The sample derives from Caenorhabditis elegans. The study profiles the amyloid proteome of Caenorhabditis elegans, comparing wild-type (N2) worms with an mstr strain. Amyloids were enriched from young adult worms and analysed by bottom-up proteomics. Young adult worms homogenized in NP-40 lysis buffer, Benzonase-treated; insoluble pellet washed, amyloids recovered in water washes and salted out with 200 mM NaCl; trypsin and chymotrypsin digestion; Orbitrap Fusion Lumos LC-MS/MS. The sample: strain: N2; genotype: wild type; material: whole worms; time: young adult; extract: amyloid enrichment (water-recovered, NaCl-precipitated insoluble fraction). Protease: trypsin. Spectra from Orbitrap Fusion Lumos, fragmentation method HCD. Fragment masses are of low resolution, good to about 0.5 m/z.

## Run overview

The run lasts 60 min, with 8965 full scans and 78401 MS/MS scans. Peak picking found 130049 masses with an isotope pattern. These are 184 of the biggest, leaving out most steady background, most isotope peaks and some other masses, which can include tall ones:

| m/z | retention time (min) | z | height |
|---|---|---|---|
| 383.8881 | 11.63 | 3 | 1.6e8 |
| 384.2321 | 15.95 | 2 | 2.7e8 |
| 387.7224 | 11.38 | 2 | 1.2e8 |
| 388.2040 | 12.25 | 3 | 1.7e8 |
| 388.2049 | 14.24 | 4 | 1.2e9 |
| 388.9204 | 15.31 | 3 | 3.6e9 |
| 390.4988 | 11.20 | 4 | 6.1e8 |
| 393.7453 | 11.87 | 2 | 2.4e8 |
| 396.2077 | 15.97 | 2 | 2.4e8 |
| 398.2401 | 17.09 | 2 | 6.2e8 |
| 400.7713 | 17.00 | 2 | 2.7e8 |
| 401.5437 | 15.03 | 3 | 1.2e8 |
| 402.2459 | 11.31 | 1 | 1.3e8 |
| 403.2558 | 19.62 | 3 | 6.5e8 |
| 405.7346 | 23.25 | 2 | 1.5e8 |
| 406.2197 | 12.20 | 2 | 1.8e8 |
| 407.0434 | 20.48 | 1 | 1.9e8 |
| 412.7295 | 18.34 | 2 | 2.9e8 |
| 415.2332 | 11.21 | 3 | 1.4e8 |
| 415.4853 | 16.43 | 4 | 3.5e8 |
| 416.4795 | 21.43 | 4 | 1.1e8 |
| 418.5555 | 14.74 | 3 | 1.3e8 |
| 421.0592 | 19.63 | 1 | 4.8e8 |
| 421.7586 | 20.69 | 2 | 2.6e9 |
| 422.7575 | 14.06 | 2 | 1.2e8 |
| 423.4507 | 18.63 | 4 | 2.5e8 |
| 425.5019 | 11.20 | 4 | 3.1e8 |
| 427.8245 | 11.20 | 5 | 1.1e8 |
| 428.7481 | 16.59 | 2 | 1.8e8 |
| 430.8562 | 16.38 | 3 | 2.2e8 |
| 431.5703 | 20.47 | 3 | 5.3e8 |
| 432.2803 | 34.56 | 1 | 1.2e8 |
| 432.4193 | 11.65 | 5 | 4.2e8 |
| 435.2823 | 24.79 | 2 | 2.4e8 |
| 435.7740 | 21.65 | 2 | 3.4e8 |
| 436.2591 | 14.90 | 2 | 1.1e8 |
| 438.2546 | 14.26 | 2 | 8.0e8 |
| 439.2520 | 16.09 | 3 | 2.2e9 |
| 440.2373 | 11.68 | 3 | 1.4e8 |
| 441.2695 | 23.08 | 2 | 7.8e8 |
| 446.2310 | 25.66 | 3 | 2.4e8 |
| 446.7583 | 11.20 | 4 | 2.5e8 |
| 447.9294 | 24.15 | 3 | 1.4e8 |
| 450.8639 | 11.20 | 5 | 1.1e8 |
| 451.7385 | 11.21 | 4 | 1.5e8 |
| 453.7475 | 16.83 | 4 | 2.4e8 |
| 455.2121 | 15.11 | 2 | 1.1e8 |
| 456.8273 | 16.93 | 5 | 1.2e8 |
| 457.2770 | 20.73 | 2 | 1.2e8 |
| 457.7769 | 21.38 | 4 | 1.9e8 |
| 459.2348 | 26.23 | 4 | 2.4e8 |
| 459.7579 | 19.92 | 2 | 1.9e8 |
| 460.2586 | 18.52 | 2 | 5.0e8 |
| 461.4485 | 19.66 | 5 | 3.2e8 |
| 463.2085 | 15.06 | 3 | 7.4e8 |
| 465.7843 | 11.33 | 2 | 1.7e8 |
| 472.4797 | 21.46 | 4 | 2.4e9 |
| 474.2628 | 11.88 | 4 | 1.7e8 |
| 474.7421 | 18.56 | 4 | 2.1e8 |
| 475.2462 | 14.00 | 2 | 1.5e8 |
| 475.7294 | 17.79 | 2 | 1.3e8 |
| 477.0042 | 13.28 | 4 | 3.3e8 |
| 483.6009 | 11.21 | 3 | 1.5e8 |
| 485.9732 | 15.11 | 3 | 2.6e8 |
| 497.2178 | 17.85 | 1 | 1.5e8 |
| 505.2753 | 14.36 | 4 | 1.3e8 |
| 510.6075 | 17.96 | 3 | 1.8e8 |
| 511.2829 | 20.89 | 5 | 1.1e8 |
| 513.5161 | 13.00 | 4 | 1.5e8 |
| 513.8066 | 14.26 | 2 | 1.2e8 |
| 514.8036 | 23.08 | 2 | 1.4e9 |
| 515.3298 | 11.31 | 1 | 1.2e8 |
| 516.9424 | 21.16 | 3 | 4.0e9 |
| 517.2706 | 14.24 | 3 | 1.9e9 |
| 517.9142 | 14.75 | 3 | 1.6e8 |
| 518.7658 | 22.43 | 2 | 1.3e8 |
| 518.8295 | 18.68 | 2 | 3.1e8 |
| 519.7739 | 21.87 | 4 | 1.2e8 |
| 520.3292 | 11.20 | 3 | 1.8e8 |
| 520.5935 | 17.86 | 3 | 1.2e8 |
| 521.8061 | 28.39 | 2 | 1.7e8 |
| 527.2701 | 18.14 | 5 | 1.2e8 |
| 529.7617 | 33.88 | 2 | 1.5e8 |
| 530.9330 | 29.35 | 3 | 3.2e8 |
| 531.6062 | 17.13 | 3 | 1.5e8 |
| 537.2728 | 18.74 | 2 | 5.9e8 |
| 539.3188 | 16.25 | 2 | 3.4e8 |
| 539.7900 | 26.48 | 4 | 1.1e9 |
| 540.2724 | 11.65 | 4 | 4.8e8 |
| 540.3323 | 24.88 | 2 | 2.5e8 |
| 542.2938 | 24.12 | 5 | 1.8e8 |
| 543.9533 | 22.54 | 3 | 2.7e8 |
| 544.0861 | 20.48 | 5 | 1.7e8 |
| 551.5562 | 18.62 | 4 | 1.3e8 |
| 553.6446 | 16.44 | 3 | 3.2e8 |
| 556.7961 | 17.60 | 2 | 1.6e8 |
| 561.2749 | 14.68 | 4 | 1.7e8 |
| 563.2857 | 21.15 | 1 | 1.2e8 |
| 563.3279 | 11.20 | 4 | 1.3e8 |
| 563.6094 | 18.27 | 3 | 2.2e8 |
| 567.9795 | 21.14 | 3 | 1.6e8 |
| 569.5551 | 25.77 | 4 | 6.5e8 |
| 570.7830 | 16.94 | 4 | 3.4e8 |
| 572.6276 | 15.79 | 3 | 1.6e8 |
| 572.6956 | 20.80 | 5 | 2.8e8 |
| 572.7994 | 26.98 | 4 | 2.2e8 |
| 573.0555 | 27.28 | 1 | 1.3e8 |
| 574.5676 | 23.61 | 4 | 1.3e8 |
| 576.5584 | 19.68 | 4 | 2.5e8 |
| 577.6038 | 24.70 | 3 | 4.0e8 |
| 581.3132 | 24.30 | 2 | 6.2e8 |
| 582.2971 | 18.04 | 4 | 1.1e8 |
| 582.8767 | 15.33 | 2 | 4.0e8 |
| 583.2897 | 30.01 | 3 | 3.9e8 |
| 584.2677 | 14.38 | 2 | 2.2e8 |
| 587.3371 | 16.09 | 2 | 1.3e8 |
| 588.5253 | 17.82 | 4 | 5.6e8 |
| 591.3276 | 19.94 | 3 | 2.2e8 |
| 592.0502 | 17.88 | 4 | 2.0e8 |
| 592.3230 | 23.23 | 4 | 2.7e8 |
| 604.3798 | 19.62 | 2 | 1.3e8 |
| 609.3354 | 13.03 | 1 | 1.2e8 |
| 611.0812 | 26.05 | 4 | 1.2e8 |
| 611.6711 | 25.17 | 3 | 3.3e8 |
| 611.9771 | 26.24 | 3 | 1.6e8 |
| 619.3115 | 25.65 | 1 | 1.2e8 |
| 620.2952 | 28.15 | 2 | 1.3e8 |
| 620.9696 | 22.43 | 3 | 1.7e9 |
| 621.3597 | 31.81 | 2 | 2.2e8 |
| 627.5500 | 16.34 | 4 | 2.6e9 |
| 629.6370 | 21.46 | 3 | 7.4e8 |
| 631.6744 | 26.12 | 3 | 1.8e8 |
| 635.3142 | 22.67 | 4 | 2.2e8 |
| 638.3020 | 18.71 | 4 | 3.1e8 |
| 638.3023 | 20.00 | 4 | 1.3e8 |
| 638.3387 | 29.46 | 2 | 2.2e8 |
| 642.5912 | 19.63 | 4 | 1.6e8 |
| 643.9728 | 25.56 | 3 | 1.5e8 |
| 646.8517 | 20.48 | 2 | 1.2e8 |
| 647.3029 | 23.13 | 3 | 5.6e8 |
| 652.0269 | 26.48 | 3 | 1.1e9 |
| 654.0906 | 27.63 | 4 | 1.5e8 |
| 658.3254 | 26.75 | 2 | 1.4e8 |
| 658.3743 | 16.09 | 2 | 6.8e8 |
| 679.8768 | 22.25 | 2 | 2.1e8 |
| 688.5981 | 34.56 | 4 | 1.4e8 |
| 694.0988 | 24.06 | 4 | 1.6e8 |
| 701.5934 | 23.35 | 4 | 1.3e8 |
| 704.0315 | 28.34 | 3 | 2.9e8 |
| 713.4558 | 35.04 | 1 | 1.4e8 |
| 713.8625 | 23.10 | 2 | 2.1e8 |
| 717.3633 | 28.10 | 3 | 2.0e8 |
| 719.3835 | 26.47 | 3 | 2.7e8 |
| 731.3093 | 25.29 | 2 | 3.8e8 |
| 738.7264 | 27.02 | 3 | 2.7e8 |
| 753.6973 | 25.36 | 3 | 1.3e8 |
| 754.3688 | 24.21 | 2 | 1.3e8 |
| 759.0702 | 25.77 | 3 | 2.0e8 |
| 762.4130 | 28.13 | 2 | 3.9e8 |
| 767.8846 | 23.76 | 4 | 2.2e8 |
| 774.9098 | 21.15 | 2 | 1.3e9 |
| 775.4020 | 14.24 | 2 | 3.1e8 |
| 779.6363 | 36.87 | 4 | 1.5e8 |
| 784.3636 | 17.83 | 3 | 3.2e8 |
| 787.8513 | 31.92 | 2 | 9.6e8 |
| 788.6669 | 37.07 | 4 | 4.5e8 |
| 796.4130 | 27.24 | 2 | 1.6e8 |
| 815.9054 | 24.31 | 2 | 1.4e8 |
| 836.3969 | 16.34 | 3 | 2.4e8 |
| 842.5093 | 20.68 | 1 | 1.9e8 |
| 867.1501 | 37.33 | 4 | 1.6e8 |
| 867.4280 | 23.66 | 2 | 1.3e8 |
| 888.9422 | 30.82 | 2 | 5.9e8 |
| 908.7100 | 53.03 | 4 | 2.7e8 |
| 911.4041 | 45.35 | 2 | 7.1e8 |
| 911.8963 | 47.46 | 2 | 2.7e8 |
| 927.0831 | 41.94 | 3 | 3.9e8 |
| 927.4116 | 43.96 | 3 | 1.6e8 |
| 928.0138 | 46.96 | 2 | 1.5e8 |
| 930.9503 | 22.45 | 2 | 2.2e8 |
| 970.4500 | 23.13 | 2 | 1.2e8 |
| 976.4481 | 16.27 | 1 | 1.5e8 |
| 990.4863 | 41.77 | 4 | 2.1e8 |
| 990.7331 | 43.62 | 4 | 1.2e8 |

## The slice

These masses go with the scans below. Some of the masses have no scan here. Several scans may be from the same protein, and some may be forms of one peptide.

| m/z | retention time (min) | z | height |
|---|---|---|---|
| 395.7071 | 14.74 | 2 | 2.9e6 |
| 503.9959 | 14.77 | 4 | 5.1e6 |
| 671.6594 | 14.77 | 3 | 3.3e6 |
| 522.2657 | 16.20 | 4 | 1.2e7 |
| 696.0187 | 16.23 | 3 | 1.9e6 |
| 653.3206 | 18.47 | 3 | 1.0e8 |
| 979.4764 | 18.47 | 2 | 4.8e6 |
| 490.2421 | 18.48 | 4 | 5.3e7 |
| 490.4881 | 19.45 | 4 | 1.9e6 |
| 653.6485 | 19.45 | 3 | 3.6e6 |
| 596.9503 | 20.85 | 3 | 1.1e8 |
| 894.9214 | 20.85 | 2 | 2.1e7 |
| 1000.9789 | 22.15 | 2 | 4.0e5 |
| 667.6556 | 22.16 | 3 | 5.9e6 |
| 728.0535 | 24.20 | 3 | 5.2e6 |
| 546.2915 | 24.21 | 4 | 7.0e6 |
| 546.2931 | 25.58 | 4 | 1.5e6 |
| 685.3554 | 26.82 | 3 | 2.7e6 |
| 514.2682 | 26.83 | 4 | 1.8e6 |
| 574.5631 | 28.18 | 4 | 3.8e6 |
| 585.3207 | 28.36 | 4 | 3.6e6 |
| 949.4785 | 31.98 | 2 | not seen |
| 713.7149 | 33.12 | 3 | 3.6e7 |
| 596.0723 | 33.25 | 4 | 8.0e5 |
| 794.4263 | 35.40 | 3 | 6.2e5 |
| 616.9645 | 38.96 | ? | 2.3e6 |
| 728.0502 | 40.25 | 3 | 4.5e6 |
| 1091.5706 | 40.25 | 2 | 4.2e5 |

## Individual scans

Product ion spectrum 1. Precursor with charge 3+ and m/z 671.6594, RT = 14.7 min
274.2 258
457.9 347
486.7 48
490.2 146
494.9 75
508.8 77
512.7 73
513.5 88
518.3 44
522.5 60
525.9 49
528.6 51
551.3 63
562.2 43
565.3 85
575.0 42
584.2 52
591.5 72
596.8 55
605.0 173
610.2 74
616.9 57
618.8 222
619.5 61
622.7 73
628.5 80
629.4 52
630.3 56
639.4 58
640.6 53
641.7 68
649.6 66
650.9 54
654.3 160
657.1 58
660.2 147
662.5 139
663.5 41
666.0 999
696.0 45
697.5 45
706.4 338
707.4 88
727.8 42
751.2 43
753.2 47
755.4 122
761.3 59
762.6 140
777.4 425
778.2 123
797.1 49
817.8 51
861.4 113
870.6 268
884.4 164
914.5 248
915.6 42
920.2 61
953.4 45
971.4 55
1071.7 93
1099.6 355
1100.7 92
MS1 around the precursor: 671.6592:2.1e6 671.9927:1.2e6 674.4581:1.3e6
Peaks accounted for: y2 (274.2) | y8++ (457.9) | y4 (490.2) | b4 or y9-NH3++ (513.5) | y10++ (565.3) | b10++ (618.8) | b11++ (654.3) | precursor-H2O+++ (666.0) | y6 (706.4) | y6 isotope (707.4) | b6 (755.4) | b13++ (762.6) | y7 (777.4) | y7 isotope (778.2) | b15-H2O++ (861.4) | b15++ (870.6) | b7 (884.4) | y8 (914.5) | y8 isotope (915.6) | b8 (971.4) | b9 (1099.6) | b9 isotope (1100.7)
Candidate peptides: {"LQRDLEESQHATDSEVR": "high, 99%"}

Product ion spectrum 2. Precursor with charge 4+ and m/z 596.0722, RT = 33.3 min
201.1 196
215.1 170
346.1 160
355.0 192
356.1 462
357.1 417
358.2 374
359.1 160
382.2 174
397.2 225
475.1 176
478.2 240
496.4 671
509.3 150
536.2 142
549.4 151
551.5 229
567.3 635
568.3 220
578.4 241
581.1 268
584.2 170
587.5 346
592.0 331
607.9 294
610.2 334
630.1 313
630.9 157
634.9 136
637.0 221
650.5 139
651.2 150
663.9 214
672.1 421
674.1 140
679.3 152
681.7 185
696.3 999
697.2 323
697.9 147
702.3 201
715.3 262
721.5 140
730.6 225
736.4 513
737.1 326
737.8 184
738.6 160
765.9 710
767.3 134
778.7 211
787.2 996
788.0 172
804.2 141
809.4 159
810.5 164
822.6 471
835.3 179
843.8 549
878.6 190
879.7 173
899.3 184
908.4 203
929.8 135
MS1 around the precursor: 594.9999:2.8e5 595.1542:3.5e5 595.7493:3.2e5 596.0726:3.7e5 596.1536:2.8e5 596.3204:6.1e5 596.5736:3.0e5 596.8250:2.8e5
Peaks accounted for: no ion series assigned
Candidate peptides: none found

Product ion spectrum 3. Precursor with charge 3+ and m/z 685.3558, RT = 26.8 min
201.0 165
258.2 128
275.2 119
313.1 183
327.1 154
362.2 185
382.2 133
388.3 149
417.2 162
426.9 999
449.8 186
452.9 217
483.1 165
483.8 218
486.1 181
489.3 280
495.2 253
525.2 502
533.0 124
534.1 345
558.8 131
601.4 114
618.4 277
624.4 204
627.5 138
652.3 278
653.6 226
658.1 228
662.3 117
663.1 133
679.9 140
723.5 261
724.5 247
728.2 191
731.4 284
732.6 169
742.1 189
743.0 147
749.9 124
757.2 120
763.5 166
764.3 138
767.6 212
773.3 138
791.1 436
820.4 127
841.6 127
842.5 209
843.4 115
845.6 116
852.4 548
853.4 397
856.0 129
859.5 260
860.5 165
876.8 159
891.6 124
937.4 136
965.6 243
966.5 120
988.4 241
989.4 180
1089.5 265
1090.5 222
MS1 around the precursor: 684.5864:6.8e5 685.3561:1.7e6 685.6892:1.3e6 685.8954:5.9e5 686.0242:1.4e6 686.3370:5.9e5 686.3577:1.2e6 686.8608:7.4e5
Peaks accounted for: y2-NH3 (258.2) | y2 (275.2) | b7++ (362.2) | y3 (388.3) | b8++ (426.9) | y4 (489.3) | b10++ (534.1) | y5-NH3 (601.4) | y5 (618.4) | b6 (652.3) | b12++ (662.3) | y6 (731.4) | y7-NH3 (842.5) | y7-NH3 isotope (843.4) | b8 or y15++ (852.4) | y7 (859.5) | y7 isotope (860.5) | b9 (965.6) | b9 isotope (966.5) | y8 (988.4) | y8 isotope (989.4) | y9 (1089.5) | y9 isotope (1090.5)
Candidate peptides: {"RHGDSVAELTEQLETLQK": "high, 99%"}

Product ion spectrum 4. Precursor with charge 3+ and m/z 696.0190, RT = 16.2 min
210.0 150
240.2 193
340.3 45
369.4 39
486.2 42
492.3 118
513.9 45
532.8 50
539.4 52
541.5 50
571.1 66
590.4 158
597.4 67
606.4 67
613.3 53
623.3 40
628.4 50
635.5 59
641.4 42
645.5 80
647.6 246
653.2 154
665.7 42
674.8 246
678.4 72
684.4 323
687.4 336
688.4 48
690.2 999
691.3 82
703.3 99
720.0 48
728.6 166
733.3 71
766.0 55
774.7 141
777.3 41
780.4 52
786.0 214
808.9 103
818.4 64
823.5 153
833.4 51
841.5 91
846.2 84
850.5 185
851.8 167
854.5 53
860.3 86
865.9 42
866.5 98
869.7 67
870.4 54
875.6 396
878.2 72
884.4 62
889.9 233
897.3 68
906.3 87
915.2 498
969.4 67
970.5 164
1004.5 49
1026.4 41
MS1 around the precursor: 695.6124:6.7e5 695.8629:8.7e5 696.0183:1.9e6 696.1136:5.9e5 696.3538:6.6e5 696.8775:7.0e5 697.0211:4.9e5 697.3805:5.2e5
Peaks accounted for: b2-H2O (240.2) | y5 (590.4) | b10++ (606.4) | b5-H2O (613.3) | y11++ (628.4) | y17+++ (653.2) | precursor-H2O+++ (690.2) | y6 (703.3) | y13++ (728.6) | y7 (774.7) | y14++ (786.0) | y15-H2O++ (841.5) | y15++ (850.5) | y8 (875.6) | y16++ (915.2) | y9 (1004.5)
Candidate peptides: {"EKEEDSLNHETAISSLRK": "high, 99%"}

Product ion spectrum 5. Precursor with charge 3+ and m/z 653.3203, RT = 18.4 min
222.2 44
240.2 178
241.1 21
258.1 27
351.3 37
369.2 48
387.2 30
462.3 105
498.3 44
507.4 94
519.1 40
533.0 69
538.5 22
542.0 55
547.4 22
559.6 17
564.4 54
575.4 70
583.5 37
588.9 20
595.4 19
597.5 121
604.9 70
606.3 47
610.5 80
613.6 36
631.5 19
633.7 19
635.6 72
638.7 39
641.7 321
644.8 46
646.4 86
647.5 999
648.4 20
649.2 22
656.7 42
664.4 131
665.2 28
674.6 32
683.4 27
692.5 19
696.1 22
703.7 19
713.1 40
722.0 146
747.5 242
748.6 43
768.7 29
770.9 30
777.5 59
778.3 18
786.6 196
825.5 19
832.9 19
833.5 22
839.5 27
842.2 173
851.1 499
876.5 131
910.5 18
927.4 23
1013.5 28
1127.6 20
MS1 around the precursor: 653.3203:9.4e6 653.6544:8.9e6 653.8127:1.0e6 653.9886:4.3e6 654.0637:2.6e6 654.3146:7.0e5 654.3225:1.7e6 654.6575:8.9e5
Relative to scan 4, this peptide measures about 128.10 Da lighter. The peaks in common include that scan's b10++. Shifted by that mass: that scan's y5 to 462.3 (y4 here), y6 to 575.4 (y5 here), y7 to 646.4 (y6 here), y8 to 747.5 (y7 here), y9 to 876.5 (y8 here).
Peaks accounted for: b2-H2O (240.2) | b2 (258.1) | b3-H2O (369.2) | b3 (387.2) | y4 (462.3) | y9++ (507.4) | b9++ (542.0) | y10++ (564.4) | y5 (575.4) | b10-H2O++ (597.5) | b10++ (606.3) | y16+++ (610.5) | y6 (646.4) | precursor-H2O+++ (647.5) | b11++ (656.7) | y12++ (664.4) | b12-H2O++ (683.4) | y13++ (722.0) | y7 (747.5) | y7 isotope (748.6) | y14++ (786.6) | y15-H2O++ (842.2) | y15++ (851.1) | y8 (876.5) | y9 (1013.5) | y10 (1127.6)
Candidate peptides: {"EKEEDSLNHETAISSLR": "high, 99%"}

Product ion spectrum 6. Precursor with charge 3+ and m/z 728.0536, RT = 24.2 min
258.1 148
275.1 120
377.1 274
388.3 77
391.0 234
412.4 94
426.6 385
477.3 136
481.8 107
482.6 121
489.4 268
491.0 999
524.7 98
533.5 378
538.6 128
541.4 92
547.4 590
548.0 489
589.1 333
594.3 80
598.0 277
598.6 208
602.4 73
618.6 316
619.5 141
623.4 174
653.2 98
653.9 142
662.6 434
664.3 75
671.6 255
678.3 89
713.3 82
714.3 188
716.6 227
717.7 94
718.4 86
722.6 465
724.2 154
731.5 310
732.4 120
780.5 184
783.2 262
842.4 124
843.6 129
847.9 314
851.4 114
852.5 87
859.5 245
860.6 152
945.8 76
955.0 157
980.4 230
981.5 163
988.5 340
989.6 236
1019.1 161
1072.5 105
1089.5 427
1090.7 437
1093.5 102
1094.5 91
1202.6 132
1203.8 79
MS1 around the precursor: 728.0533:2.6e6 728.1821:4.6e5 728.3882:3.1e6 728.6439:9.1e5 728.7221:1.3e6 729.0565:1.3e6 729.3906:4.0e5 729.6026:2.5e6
Relative to scan 3, the neutral mass is about 128.09 Da heavier. Recurring here: scan 3's y2, y3, y4, y6, y7, y8 and y9. Moved by the same mass, divided by the ion's charge: scan 3's b6 to 780.5 (b7 here), b7++ to 426.6 (b8++ here), b8++ to 491.0 (b9++ here), b9 to 1093.5 (b10 here), b10++ to 598.0 (b11++ here).
Peaks accounted for: y2-NH3 (258.1) | y2 (275.1) | y3 (388.3) | b7++ (391.0) | b8++ (426.6) | b9-H2O++ (481.8) | y4 (489.4) | b9++ (491.0) | b10++ (547.4) | b5 (594.3) | b11++ (598.0) | b12++ (662.6) | b6-NH3 (664.3) | y6 (731.5) | y6 isotope (732.4) | b7 (780.5) | b14++ (783.2) | y7-NH3 (842.4) | y15-H2O++ (843.6) | b15++ (847.9) | b8 (851.4) | y7 (859.5) | y7 isotope (860.6) | b17++ (955.0) | b9 (980.4) | b9 isotope (981.5) | y8 (988.5) | y8 isotope (989.6) | y9-NH3 (1072.5) | y9 (1089.5) | b10 (1093.5) | y10 (1202.6) | y10 isotope (1203.8)
Candidate peptides: {"KRHGDSVAELTEQLETLQK": "high, 99%"}

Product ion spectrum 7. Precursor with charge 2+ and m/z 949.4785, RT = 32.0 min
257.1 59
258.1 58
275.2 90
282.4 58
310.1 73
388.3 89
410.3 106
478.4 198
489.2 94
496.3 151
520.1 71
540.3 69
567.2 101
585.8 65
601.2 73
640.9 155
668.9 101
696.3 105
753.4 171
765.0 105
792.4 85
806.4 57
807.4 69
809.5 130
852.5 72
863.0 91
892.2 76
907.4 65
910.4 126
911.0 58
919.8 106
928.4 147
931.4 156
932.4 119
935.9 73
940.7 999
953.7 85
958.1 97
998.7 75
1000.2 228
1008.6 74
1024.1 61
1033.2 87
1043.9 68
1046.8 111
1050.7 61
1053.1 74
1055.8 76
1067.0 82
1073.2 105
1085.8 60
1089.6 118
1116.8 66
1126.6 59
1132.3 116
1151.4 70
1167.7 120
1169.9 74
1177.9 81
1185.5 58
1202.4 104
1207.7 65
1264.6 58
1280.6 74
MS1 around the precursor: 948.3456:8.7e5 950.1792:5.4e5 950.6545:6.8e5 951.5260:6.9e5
Against scan 3, the neutral mass is about 156.10 Da lighter. The peaks in common include scan 3's y2, y3, y4 and y9. Moved by the same mass: scan 3's b6 to 496.3 (b5 here), b9 to 809.5 (b8 here).
Peaks accounted for: y2-H2O (257.1) | y2 (275.2) | b3 (310.1) | y3 (388.3) | b5-H2O (478.4) | y4 (489.2) | b5 (496.3) | b6 (567.2) | b12++ (640.9) | b7 (696.3) | b8 (809.5) | y15++ (852.5) | b9 (910.4) | precursor-H2O++ (940.7) | y9 (1089.6) | b11 (1167.7) | y10-NH3 (1185.5) | y10 (1202.4) | b12 (1280.6)
Candidate peptides: {"HGDSVAELTEQLETLQK": "high, 99%"}

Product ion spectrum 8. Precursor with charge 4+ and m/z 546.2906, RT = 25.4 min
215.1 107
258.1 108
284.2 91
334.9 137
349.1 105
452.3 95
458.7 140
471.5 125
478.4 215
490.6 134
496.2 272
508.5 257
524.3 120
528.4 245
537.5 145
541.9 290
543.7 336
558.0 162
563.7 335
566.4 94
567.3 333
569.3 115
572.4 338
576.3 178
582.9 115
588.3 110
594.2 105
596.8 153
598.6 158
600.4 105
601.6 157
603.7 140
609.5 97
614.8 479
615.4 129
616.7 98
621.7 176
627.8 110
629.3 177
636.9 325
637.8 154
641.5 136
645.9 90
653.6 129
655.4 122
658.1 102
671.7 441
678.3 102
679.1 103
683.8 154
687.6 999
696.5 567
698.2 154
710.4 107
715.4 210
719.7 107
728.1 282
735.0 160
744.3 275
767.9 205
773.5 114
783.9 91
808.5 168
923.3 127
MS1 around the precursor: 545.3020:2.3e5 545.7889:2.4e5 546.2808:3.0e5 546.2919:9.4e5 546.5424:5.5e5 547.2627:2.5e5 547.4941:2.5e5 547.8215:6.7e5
Peaks accounted for: no ion series assigned
Candidate peptides: unknown

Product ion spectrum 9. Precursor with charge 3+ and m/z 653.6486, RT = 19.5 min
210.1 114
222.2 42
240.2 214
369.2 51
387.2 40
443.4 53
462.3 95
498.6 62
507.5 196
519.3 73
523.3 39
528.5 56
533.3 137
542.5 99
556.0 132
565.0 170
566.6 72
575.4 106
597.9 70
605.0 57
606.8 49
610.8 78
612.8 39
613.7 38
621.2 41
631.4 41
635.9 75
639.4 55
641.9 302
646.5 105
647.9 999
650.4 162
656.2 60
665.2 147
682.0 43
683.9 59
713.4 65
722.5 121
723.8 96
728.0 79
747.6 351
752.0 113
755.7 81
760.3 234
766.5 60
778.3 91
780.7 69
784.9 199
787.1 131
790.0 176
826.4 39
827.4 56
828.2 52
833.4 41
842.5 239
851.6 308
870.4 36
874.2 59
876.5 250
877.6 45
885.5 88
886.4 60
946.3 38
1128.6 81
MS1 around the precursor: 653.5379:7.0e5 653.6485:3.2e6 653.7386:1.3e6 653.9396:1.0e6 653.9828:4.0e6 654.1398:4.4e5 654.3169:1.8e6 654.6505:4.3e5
Compared with scan 5, this peptide measures about 0.98 Da heavier. Shared peaks include scan 5's b3, y4, y5, y6, y7, y8, y9++ and y13++.
Peaks accounted for: b2-H2O (240.2) | b3-H2O (369.2) | b3 (387.2) | y4 (462.3) | y9++ (507.5) | b9-H2O++ (533.3) | b9++ (542.5) | y10-H2O++ (556.0) | y10++ (565.0) | y5 (575.4) | b10++ (606.8) | b5 (631.4) | y6 (646.5) | precursor-H2O+++ (647.9) | y12++ (665.2) | b12-H2O++ (683.9) | y13++ (722.5) | y7 (747.6) | y14++ (787.1) | b15-H2O++ (827.4) | y15-H2O++ (842.5) | y15++ (851.6) | y8 (876.5) | y8 isotope (877.6) | b8 (946.3) | y10 (1128.6)
Candidate peptides: {"EKEEDSLN[Deamidated]HETAISSLR": "high, 98%"}

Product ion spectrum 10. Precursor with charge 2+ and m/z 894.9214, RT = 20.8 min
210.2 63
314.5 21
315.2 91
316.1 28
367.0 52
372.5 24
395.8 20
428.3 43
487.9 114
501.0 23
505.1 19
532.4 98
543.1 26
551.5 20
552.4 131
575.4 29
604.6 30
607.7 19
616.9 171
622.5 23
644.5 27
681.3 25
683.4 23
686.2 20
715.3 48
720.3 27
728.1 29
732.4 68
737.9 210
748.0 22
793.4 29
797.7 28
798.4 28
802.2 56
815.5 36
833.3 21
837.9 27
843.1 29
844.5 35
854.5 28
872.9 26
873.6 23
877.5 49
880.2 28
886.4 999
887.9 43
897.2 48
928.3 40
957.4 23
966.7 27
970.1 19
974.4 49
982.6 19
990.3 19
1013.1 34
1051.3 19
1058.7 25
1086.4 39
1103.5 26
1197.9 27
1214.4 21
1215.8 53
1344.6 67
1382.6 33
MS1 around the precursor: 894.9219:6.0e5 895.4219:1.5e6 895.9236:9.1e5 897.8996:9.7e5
Peaks accounted for: b3 (315.2) | b4 (428.3) | y8++ (487.9) | y4 (532.4) | y9++ (552.4) | y10++ (616.9) | y5-NH3 (644.5) | y6 (732.4) | y12++ (737.9) | b7-NH3 (798.4) | b7 (815.5) | y7-NH3 (844.5) | precursor-H2O++ (886.4) | b8 (928.3) | y8 (974.4) | y9 (1103.5) | y10-NH3 (1215.8) | y11-NH3 (1344.6)
Candidate peptides: {"NAELEEELEAERNSR": "high, 99%"}

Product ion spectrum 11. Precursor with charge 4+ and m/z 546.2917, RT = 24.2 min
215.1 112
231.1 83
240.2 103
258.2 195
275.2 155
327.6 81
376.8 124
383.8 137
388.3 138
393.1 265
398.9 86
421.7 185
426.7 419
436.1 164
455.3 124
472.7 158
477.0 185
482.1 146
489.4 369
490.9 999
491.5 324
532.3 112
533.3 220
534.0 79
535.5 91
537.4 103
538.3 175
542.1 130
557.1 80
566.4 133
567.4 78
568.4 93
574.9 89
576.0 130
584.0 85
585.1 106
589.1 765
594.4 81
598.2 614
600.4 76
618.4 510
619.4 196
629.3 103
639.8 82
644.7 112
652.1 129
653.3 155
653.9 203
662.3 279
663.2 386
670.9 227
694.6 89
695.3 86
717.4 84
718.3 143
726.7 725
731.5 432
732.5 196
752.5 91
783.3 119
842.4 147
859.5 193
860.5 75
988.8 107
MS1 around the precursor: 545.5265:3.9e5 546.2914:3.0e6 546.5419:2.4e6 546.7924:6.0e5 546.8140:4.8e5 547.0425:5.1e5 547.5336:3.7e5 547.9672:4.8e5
The same neutral mass as scan 6, in a different charge state and at about the same time. Recurring here: scan 6's b11++, b12++, b14++, y2, y3, y4, y6 and y7.
Peaks accounted for: b4++ (240.2) | y2 (275.2) | y3 (388.3) | b8++ (426.7) | y4 (489.4) | b9++ (490.9) | precursor-H2O++++ (542.1) | b11-H2O++ (589.1) | b5 (594.4) | b11++ (598.2) | y5-H2O (600.4) | y5 (618.4) | y5 isotope (619.4) | b12++ (662.3) | b13++ (726.7) | y6 (731.5) | y6 isotope (732.5) | b14++ (783.3) | y7 (859.5) | y7 isotope (860.5)
Candidate peptides: {"KRHGDSVAELTEQLETLQK": "high, 99%"}

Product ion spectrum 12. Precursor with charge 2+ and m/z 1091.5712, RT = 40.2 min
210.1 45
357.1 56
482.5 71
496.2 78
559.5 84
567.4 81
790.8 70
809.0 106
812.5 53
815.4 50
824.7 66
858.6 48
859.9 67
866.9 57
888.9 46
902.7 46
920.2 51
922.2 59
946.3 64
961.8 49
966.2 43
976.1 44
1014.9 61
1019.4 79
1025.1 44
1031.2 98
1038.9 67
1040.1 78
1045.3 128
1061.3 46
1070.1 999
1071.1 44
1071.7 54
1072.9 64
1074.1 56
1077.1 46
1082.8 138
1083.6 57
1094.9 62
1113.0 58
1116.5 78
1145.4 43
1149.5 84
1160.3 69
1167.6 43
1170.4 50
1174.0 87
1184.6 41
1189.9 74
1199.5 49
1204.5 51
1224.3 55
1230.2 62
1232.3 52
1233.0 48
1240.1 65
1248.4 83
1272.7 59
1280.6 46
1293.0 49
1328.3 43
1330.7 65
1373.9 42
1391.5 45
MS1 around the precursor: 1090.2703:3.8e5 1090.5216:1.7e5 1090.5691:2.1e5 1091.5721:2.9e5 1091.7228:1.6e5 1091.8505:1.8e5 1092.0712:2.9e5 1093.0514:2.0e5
Peaks accounted for: b5 (496.2) | y4 (559.5) | b6 (567.4) | y7 (902.7) | precursor-H2O++ (1082.8) | b11-H2O (1149.5) | b11 (1167.6) | y10 (1272.7) | b12 (1280.6) | y11 (1373.9)
Candidate peptides: {"HGDSVAELTEQLETLQK[Carbamyl]LK": "very low, 35%", "HGDSVAELTEQLETLQKLK[Carbamyl]": "very low, 5%"}
Positional isomers that this scan does not fully resolve.

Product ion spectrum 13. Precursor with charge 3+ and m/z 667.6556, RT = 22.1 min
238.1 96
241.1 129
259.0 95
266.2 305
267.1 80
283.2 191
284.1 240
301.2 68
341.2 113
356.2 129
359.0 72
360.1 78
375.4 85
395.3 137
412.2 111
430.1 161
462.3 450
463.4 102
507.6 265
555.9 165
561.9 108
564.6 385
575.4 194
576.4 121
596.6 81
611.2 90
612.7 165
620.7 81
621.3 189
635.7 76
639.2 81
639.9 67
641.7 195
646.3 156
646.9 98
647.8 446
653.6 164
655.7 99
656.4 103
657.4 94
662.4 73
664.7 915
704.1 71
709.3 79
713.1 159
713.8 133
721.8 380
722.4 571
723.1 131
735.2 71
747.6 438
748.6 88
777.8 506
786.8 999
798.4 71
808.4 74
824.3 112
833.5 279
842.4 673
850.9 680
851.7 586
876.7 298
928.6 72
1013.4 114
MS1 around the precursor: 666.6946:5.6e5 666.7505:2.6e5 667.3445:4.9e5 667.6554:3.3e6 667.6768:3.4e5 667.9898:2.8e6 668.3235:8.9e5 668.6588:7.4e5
Compared with scan 5, this peptide measures about 43.01 Da heavier. Recurring here: that scan's y7, y8, y9++, y10++, y12++, y13++, y14++ and y15++. Shifted by that mass: that scan's b2 to 301.2.
Peaks accounted for: b2-H2O (283.2) | b2-NH3 (284.1) | b2 (301.2) | y3 (375.4) | b3-H2O (412.2) | y4 (462.3) | y4 isotope (463.4) | y9++ (507.6) | y10++ (564.6) | y5 (575.4) | y6 or a5 (646.3) | y12++ (664.7) | b12++ (713.8) | y13++ (721.8) | y7 (747.6) | y7 isotope (748.6) | y14++ (786.8) | y15++ (850.9) | y8 (876.7)
Candidate peptides: {"EK[Carbamyl]EEDSLNHETAISSLR": "fairly high, 85%"}

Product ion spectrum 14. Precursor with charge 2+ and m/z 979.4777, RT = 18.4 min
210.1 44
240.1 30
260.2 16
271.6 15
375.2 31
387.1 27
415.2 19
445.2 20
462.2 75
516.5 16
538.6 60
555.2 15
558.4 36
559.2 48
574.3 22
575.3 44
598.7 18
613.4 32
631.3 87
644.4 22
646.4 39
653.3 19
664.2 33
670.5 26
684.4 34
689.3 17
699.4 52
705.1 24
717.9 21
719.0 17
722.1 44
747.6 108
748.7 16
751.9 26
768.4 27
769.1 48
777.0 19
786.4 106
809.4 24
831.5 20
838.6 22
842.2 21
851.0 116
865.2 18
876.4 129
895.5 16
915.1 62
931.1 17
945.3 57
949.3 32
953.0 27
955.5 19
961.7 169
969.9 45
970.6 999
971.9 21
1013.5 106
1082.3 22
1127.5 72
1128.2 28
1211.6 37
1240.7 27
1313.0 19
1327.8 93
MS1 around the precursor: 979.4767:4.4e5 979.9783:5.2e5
The same neutral mass as scan 5, in a different charge state and at about the same time. Shared peaks include scan 5's y6, y7, y8, y9, y10, y13++, y14++ and y15++.
Peaks accounted for: b2-H2O (240.1) | y3 (375.2) | b3 (387.1) | y4 (462.2) | y5-NH3 (558.4) | y5 (575.3) | b5-H2O (613.4) | b5 (631.3) | y6 (646.4) | y13++ (722.1) | y7 (747.6) | y7 isotope (748.7) | y14++ (786.4) | y15++ (851.0) | y8 (876.4) | y16++ (915.1) | b8 (945.3) | precursor-H2O++ (970.6) | y9 (1013.5) | b9 (1082.3) | y10 (1127.5) | b10 (1211.6) | y11 (1240.7) | y12 (1327.8)
Candidate peptides: {"EKEEDSLNHETAISSLR": "high, 99%"}

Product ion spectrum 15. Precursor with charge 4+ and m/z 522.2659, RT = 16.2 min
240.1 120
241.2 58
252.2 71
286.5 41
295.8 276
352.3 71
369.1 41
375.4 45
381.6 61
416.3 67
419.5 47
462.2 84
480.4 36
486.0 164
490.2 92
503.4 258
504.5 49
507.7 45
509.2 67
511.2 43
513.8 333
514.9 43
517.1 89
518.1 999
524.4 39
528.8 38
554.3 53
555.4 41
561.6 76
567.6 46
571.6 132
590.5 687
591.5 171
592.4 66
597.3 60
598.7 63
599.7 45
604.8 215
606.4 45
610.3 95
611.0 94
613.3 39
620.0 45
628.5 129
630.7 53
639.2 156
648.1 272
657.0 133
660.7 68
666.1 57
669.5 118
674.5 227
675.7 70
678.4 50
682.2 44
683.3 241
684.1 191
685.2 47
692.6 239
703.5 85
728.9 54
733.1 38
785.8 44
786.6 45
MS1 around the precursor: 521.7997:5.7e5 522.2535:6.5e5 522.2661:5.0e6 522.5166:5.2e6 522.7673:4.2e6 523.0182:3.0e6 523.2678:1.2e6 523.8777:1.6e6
The same neutral mass as scan 4, at another charge and at about the same time. Recurring here: that scan's y5, y6 and y11++.
Peaks accounted for: b2-H2O (240.1) | y5++ (295.8) | b12+++ (462.2) | y4 (503.4) | y4 isotope (504.5) | precursor-H2O++++ (518.1) | y10++ (571.6) | y5 (590.5) | y5 isotope (591.5) | y11++ (628.5) | b11++ (657.0) | b12++ (692.6) | y6 (703.5)
Candidate peptides: {"EKEEDSLNHETAISSLRK": "high, 99%"}

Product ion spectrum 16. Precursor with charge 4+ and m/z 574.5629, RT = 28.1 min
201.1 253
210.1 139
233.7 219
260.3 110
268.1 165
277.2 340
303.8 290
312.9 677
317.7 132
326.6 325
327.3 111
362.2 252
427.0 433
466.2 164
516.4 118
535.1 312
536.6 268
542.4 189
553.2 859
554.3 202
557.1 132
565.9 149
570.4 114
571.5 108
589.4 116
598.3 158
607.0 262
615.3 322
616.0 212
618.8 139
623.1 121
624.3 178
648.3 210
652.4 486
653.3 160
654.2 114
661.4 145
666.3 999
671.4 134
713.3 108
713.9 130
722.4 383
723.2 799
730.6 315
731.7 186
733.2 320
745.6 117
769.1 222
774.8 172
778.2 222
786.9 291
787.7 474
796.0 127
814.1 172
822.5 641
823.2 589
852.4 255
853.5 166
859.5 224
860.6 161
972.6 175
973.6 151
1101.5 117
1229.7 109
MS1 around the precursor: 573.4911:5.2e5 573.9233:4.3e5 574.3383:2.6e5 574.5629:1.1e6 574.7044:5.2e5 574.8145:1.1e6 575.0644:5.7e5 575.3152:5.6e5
Relative to scan 3, the neutral mass is about 241.18 Da heavier. The peaks in common include that scan's b6, b7++ and b8++. Shifted by that mass: that scan's y2 to 516.4 (y4 here), y4 to 730.6 (y6 here), y5 to 859.5 (y7 here), y6 to 972.6 (y8 here), y8 to 1229.7 (y10 here).
Peaks accounted for: b4++ (233.7) | y2 (260.3) | b5++ (277.2) | b6++ (326.6) | b7++ (362.2) | b8++ (427.0) | b4 (466.2) | y4 (516.4) | b5 (553.2) | b5 isotope (554.3) | precursor-H2O++++ (570.4) | b11-H2O++ (589.4) | b11++ (598.3) | y10++ (615.3) | a6 (624.3) | b6 (652.4) | b6 isotope (653.3) | y11++ (666.3) | y12++ (722.4) | b7 (723.2) | y6 (730.6) | y6 isotope (731.7) | y13++ (786.9) | y14++ (822.5) | b8 (852.4) | b8 isotope (853.5) | y7 (859.5) | y8 (972.6) | y10 (1229.7)
Candidate peptides: {"RHGDSVAELTEQLETLQKLK": "high, 99%"}

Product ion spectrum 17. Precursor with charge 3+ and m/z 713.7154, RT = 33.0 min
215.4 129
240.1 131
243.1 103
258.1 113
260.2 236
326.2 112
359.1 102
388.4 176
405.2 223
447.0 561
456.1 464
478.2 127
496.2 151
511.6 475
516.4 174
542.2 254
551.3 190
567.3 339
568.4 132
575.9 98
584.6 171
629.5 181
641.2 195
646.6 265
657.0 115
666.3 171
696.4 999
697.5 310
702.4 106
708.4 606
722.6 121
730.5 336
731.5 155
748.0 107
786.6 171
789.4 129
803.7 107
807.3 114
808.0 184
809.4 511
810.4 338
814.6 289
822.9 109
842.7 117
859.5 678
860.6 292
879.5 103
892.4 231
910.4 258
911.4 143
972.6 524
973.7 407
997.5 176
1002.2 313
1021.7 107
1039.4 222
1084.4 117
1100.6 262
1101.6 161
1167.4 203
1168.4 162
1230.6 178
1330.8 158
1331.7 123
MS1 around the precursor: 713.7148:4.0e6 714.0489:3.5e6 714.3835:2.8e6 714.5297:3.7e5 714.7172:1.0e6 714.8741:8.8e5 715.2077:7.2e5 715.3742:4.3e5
Compared with scan 16, the neutral mass is about 156.10 Da lighter. Recurring here: scan 16's y2, y4, y6, y7, y8 and y12++. Moved by the same mass: that scan's b6 to 496.2 (b5 here), b7 to 567.3 (b6 here), b8 to 696.4 (b7 here).
Peaks accounted for: y2-NH3 (243.1) | y2 (260.2) | y3 (388.4) | b8++ (405.2) | b9++ (456.1) | b5-H2O (478.2) | b5 (496.2) | y4 (516.4) | b6 (567.3) | b6 isotope (568.4) | b11++ (584.6) | y5 (629.5) | y11-H2O++ (657.0) | b7 (696.4) | b7 isotope (697.5) | y12++ (722.6) | y6 (730.5) | y6 isotope (731.5) | b8 (809.4) | b8 isotope (810.4) | y7 (859.5) | y7 isotope (860.6) | b9-H2O (892.4) | b9 (910.4) | b9 isotope (911.4) | y8 (972.6) | y8 isotope (973.7) | b10 (1039.4) | y9 (1100.6) | y9 isotope (1101.6) | b11 (1167.4) | b11 isotope (1168.4) | y11 (1330.8) | y11 isotope (1331.7)
Candidate peptides: {"HGDSVAELTEQLETLQKLK": "high, 99%"}

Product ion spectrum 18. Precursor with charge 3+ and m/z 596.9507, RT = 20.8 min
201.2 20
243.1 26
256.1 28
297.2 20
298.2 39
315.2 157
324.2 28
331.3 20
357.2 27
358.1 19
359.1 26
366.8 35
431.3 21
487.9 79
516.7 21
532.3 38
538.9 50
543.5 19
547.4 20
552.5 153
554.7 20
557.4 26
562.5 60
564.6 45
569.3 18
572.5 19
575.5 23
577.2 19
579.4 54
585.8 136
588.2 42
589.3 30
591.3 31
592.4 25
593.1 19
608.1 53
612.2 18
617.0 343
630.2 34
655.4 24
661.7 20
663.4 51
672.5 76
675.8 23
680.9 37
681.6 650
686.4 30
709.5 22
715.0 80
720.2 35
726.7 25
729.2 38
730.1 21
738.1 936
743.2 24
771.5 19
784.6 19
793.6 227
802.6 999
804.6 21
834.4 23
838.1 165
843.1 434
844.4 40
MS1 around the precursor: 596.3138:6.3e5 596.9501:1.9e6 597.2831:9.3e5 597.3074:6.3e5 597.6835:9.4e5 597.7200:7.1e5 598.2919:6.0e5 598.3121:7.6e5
Same neutral mass as scan 10, at another charge and at about the same time. Shared peaks include that scan's b3, y4, y8++, y9++, y10++ and y12++.
Peaks accounted for: b3 (315.2) | y7++ (431.3) | y8++ (487.9) | y4 (532.3) | y9++ (552.5) | b5 (557.4) | y10++ (617.0) | y11++ (681.6) | b6 (686.4) | y12++ (738.1) | y13-H2O++ (793.6) | y13++ (802.6) | y14++ (838.1)
Candidate peptides: {"NAELEEELEAERNSR": "high, 99%"}

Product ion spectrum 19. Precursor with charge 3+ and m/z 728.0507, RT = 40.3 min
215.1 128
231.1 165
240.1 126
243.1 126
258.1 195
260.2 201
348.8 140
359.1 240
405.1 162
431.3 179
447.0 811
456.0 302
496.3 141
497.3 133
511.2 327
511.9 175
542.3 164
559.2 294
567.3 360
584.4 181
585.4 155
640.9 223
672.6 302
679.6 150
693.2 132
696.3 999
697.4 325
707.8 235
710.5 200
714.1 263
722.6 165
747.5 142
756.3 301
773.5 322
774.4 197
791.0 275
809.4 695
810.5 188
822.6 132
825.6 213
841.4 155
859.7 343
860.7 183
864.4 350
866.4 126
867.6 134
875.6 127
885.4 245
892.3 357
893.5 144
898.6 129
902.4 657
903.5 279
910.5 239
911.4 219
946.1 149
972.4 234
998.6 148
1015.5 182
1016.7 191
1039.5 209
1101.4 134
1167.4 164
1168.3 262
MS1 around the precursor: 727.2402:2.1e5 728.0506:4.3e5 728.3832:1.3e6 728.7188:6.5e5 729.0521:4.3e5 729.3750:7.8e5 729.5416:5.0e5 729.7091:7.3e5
Relative to scan 17, the neutral mass is about 43.01 Da heavier. The peaks in common include that scan's b7, b8, b9, b9++, b10, b11, b11++ and y2. Moved by the same mass: scan 17's y3 to 431.3, y4 to 559.2, y5 to 672.6, y6 to 773.5, y7 to 902.4.
Peaks accounted for: y2 (260.2) | b7++ (348.8) | y3 (431.3) | b9-H2O++ (447.0) | b9++ (456.0) | b5 (496.3) | b10-H2O++ (511.2) | y4-NH3 (542.3) | y4 (559.2) | b6 (567.3) | b11++ (584.4) | b12++ (640.9) | y5 (672.6) | b7 (696.3) | b7 isotope (697.4) | b14++ (756.3) | y6 (773.5) | y6 isotope (774.4) | b8 (809.4) | b8 isotope (810.5) | b16-H2O++ (867.6) | y7 (902.4) | y7 isotope (903.5) | b9 (910.5) | y8-NH3 (998.6) | y8 (1015.5) | b10 (1039.5) | b11 (1167.4)
Candidate peptides: {"HGDSVAELTEQLETLQK[Carbamyl]LK": "fairly high, 90%"}

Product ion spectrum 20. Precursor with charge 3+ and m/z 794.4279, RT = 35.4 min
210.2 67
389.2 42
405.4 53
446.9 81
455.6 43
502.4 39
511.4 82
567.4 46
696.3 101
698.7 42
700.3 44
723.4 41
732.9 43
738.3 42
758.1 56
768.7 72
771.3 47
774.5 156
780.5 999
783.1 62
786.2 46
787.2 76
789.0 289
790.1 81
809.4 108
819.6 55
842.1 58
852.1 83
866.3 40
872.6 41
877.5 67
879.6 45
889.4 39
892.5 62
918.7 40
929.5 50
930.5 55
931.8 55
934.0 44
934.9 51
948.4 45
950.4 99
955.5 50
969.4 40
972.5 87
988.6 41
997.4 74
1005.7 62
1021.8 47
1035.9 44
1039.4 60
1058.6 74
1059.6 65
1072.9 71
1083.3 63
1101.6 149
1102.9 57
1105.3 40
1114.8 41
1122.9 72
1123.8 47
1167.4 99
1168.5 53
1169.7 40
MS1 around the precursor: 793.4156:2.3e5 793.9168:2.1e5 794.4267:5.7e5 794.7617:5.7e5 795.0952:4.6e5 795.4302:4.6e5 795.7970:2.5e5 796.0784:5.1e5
Compared with scan 19, this peptide measures about 199.13 Da heavier. Shared peaks include that scan's b8, b9++, b10 and b11. Shifted by that mass: that scan's y6 to 972.5 (y8 here), y7 to 1101.6 (y9 here).
Peaks accounted for: y3 (389.2) | b9++ (455.6) | y4 (502.4) | b10-H2O++ (511.4) | b7 or b13-H2O++ (696.3) | b8 (809.4) | y8 (972.5) | b10 (1039.4) | y9 (1101.6) | b11 (1167.4) | b11 isotope (1168.5)
Candidate peptides: {"HGDSVAELTEQLETLQKLK[Carbamyl]AK": "medium, 65%", "HGDSVAELTEQLETLQKLKAK[Carbamyl]": "very low, 10%", "HGDSVAELTEQLETLQK[Carbamyl]LKAK": "very low, 10%"}
Positional isomers that this scan does not fully resolve.

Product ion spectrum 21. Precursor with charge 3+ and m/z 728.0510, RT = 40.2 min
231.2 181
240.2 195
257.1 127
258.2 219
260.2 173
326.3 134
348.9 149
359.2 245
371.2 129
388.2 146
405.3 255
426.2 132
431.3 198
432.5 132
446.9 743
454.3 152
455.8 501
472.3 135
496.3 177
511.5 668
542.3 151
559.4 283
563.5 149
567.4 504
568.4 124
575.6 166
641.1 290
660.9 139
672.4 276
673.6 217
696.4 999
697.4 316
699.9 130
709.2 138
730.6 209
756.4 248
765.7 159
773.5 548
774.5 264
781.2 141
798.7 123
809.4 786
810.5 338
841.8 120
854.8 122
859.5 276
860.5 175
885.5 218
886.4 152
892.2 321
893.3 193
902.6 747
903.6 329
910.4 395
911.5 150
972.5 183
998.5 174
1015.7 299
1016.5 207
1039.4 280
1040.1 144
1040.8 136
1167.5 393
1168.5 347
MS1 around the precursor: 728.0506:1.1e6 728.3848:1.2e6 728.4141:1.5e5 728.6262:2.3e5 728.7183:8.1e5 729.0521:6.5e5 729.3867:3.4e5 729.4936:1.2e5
Same precursor as scan 19 and at about the same time. Recurring here: scan 19's b12++, y2, y3, y4, y5, y6, y7 and y8.
Peaks accounted for: y2 (260.2) | b7++ (348.9) | b8++ (405.3) | y3 (431.3) | b9-H2O++ (446.9) | b9++ (455.8) | b5 (496.3) | b10-H2O++ (511.5) | y4 (559.4) | b6 (567.4) | b6 isotope (568.4) | b12++ (641.1) | y5 (672.4) | b7 (696.4) | b7 isotope (697.4) | y6 (773.5) | y6 isotope (774.5) | b8 (809.4) | b8 isotope (810.5) | y7 (902.6) | y7 isotope (903.6) | b9 (910.4) | b9 isotope (911.5) | y8 (1015.7) | y8 isotope (1016.5) | b11 (1167.5) | b11 isotope (1168.5)
Candidate peptides: {"HGDSVAELTEQLETLQK[Carbamyl]LK": "fairly high, 90%"}

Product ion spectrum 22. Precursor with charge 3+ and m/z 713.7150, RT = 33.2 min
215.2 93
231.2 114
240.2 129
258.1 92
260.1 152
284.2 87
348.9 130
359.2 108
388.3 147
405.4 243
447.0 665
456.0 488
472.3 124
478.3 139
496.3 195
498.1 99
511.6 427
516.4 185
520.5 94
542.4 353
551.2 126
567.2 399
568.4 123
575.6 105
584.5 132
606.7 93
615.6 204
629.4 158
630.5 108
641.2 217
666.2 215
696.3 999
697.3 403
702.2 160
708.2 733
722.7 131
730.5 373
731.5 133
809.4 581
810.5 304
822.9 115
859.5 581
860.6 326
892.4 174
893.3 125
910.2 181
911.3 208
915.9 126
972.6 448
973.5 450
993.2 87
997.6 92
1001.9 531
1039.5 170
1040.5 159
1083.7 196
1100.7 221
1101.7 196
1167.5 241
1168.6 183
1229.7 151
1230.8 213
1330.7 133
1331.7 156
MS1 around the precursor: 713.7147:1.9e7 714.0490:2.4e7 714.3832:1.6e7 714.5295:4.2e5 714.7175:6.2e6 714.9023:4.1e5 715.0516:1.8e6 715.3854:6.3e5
The same precursor as scan 17 and at about the same time. Shared peaks include that scan's y4, y5, y6, y7, y8, y9, y11 and y12++.
Peaks accounted for: y2 (260.1) | b6++ (284.2) | b7++ (348.9) | y3 (388.3) | b8++ (405.4) | b9++ (456.0) | b5 (496.3) | y4 (516.4) | b10++ (520.5) | y9++ (551.2) | b6 (567.2) | b11++ (584.5) | y10++ (615.6) | y5 (629.4) | y11++ (666.2) | b7 (696.3) | b7 isotope (697.3) | y12++ (722.7) | y6 (730.5) | y6 isotope (731.5) | b8 (809.4) | b8 isotope (810.5) | y14++ (822.9) | y7 (859.5) | y7 isotope (860.6) | b9-H2O (892.4) | b9-H2O isotope (893.3) | y16++ (915.9) | y8 (972.6) | y18++ (1001.9) | b10 (1039.5) | y9-NH3 (1083.7) | y9 (1100.7) | y9 isotope (1101.7) | b11 (1167.5) | b11 isotope (1168.6) | y10 (1229.7) | y11 (1330.7)
Candidate peptides: {"HGDSVAELTEQLETLQKLK": "high, 99%"}

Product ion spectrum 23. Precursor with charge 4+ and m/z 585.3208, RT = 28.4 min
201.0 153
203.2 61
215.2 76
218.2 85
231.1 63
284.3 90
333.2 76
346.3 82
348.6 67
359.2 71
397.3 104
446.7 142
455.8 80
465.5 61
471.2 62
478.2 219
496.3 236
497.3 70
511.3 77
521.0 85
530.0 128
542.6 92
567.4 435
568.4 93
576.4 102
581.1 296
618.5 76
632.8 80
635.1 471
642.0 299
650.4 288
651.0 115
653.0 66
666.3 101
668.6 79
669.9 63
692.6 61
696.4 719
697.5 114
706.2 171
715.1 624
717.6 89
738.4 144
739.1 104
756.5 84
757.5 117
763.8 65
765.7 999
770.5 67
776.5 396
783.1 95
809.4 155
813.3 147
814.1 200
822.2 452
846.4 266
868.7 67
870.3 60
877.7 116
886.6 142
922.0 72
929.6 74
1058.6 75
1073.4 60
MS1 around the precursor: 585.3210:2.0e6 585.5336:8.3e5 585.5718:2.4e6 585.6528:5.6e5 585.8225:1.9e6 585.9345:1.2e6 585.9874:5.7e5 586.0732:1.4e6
Against scan 17, the neutral mass is about 199.13 Da heavier. The peaks in common include that scan's b5, b6, b7, b8 and b9++. Shifted by that mass, divided by the ion's charge: that scan's y6 to 929.6 (y8 here), y12++ to 822.2 (y14++ here).
Peaks accounted for: y2 (218.2) | b6++ (284.3) | y3 (346.3) | b7++ (348.6) | b4 (397.3) | b9++ (455.8) | y8++ (465.5) | b5-H2O (478.2) | b5 (496.3) | b5 isotope (497.3) | b10-H2O++ (511.3) | y9++ (530.0) | b6 (567.4) | b6 isotope (568.4) | precursor-H2O++++ (581.1) | y11++ (650.4) | b7 (696.4) | b7 isotope (697.5) | y12++ (715.1) | y13++ (765.7) | b8 (809.4) | y14++ (822.2) | y15-H2O++ (877.7) | y15++ (886.6) | y16++ (922.0) | y8 (929.6)
Candidate peptides: {"HGDSVAELTEQLETLQKLKAK": "high, 99%"}

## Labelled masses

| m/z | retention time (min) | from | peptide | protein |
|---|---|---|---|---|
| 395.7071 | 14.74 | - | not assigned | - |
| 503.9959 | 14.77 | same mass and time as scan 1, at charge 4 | LQRDLEESQHATDSEVR | myo-3 |
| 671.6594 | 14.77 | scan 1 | LQRDLEESQHATDSEVR | myo-3 |
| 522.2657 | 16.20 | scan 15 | EKEEDSLNHETAISSLRK | myo-3 |
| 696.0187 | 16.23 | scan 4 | EKEEDSLNHETAISSLRK | myo-3 |
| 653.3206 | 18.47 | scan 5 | EKEEDSLNHETAISSLR | myo-3 |
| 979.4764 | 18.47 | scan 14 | EKEEDSLNHETAISSLR | myo-3 |
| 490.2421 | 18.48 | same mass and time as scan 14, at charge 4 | EKEEDSLNHETAISSLR | myo-3 |
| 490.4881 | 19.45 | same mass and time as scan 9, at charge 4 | EKEEDSLN[Deamidated]HETAISSLR | myo-3 |
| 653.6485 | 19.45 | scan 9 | EKEEDSLN[Deamidated]HETAISSLR | myo-3 |
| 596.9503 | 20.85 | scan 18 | NAELEEELEAERNSR | myo-3 |
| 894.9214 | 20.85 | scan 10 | NAELEEELEAERNSR | myo-3 |
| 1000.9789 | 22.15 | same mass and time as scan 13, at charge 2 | EK[Carbamyl]EEDSLNHETAISSLR | myo-3 |
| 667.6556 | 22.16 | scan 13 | EK[Carbamyl]EEDSLNHETAISSLR | myo-3 |
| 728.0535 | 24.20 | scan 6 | KRHGDSVAELTEQLETLQK | myo-3 |
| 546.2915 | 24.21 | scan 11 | KRHGDSVAELTEQLETLQK | myo-3 |
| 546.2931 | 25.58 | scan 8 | not assigned | - |
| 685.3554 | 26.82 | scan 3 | RHGDSVAELTEQLETLQK | myo-3 |
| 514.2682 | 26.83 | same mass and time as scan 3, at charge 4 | RHGDSVAELTEQLETLQK | myo-3 |
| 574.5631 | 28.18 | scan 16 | RHGDSVAELTEQLETLQKLK | myo-3 |
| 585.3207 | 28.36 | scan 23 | HGDSVAELTEQLETLQKLKAK | myo-3 |
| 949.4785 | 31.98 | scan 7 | HGDSVAELTEQLETLQK | myo-3 |
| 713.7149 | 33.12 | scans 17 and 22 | HGDSVAELTEQLETLQKLK | myo-3 |
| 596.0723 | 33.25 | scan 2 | not assigned | - |
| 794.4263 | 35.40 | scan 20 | HGDSVAELTEQLETLQKLK[Carbamyl]AK (site uncertain) | myo-3 |
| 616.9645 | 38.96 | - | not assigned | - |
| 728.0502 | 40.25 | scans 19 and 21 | HGDSVAELTEQLETLQK[Carbamyl]LK | myo-3 |
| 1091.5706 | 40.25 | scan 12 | HGDSVAELTEQLETLQK[Carbamyl]LK (only a guess) | myo-3, if the peptide is right |

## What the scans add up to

- Scans 1, 3, 4, 5, 6, 7, 9, 10, 11, 13, 14, 15, 16, 17, 18, 19, 20, 21, 22 and 23: 10 peptides of Myosin-3 (myo-3, P12844). These scans cover residues 1128-1142, 1190-1229 and 1237-1253 of its 1969 residues. Scan 12 may belong here too.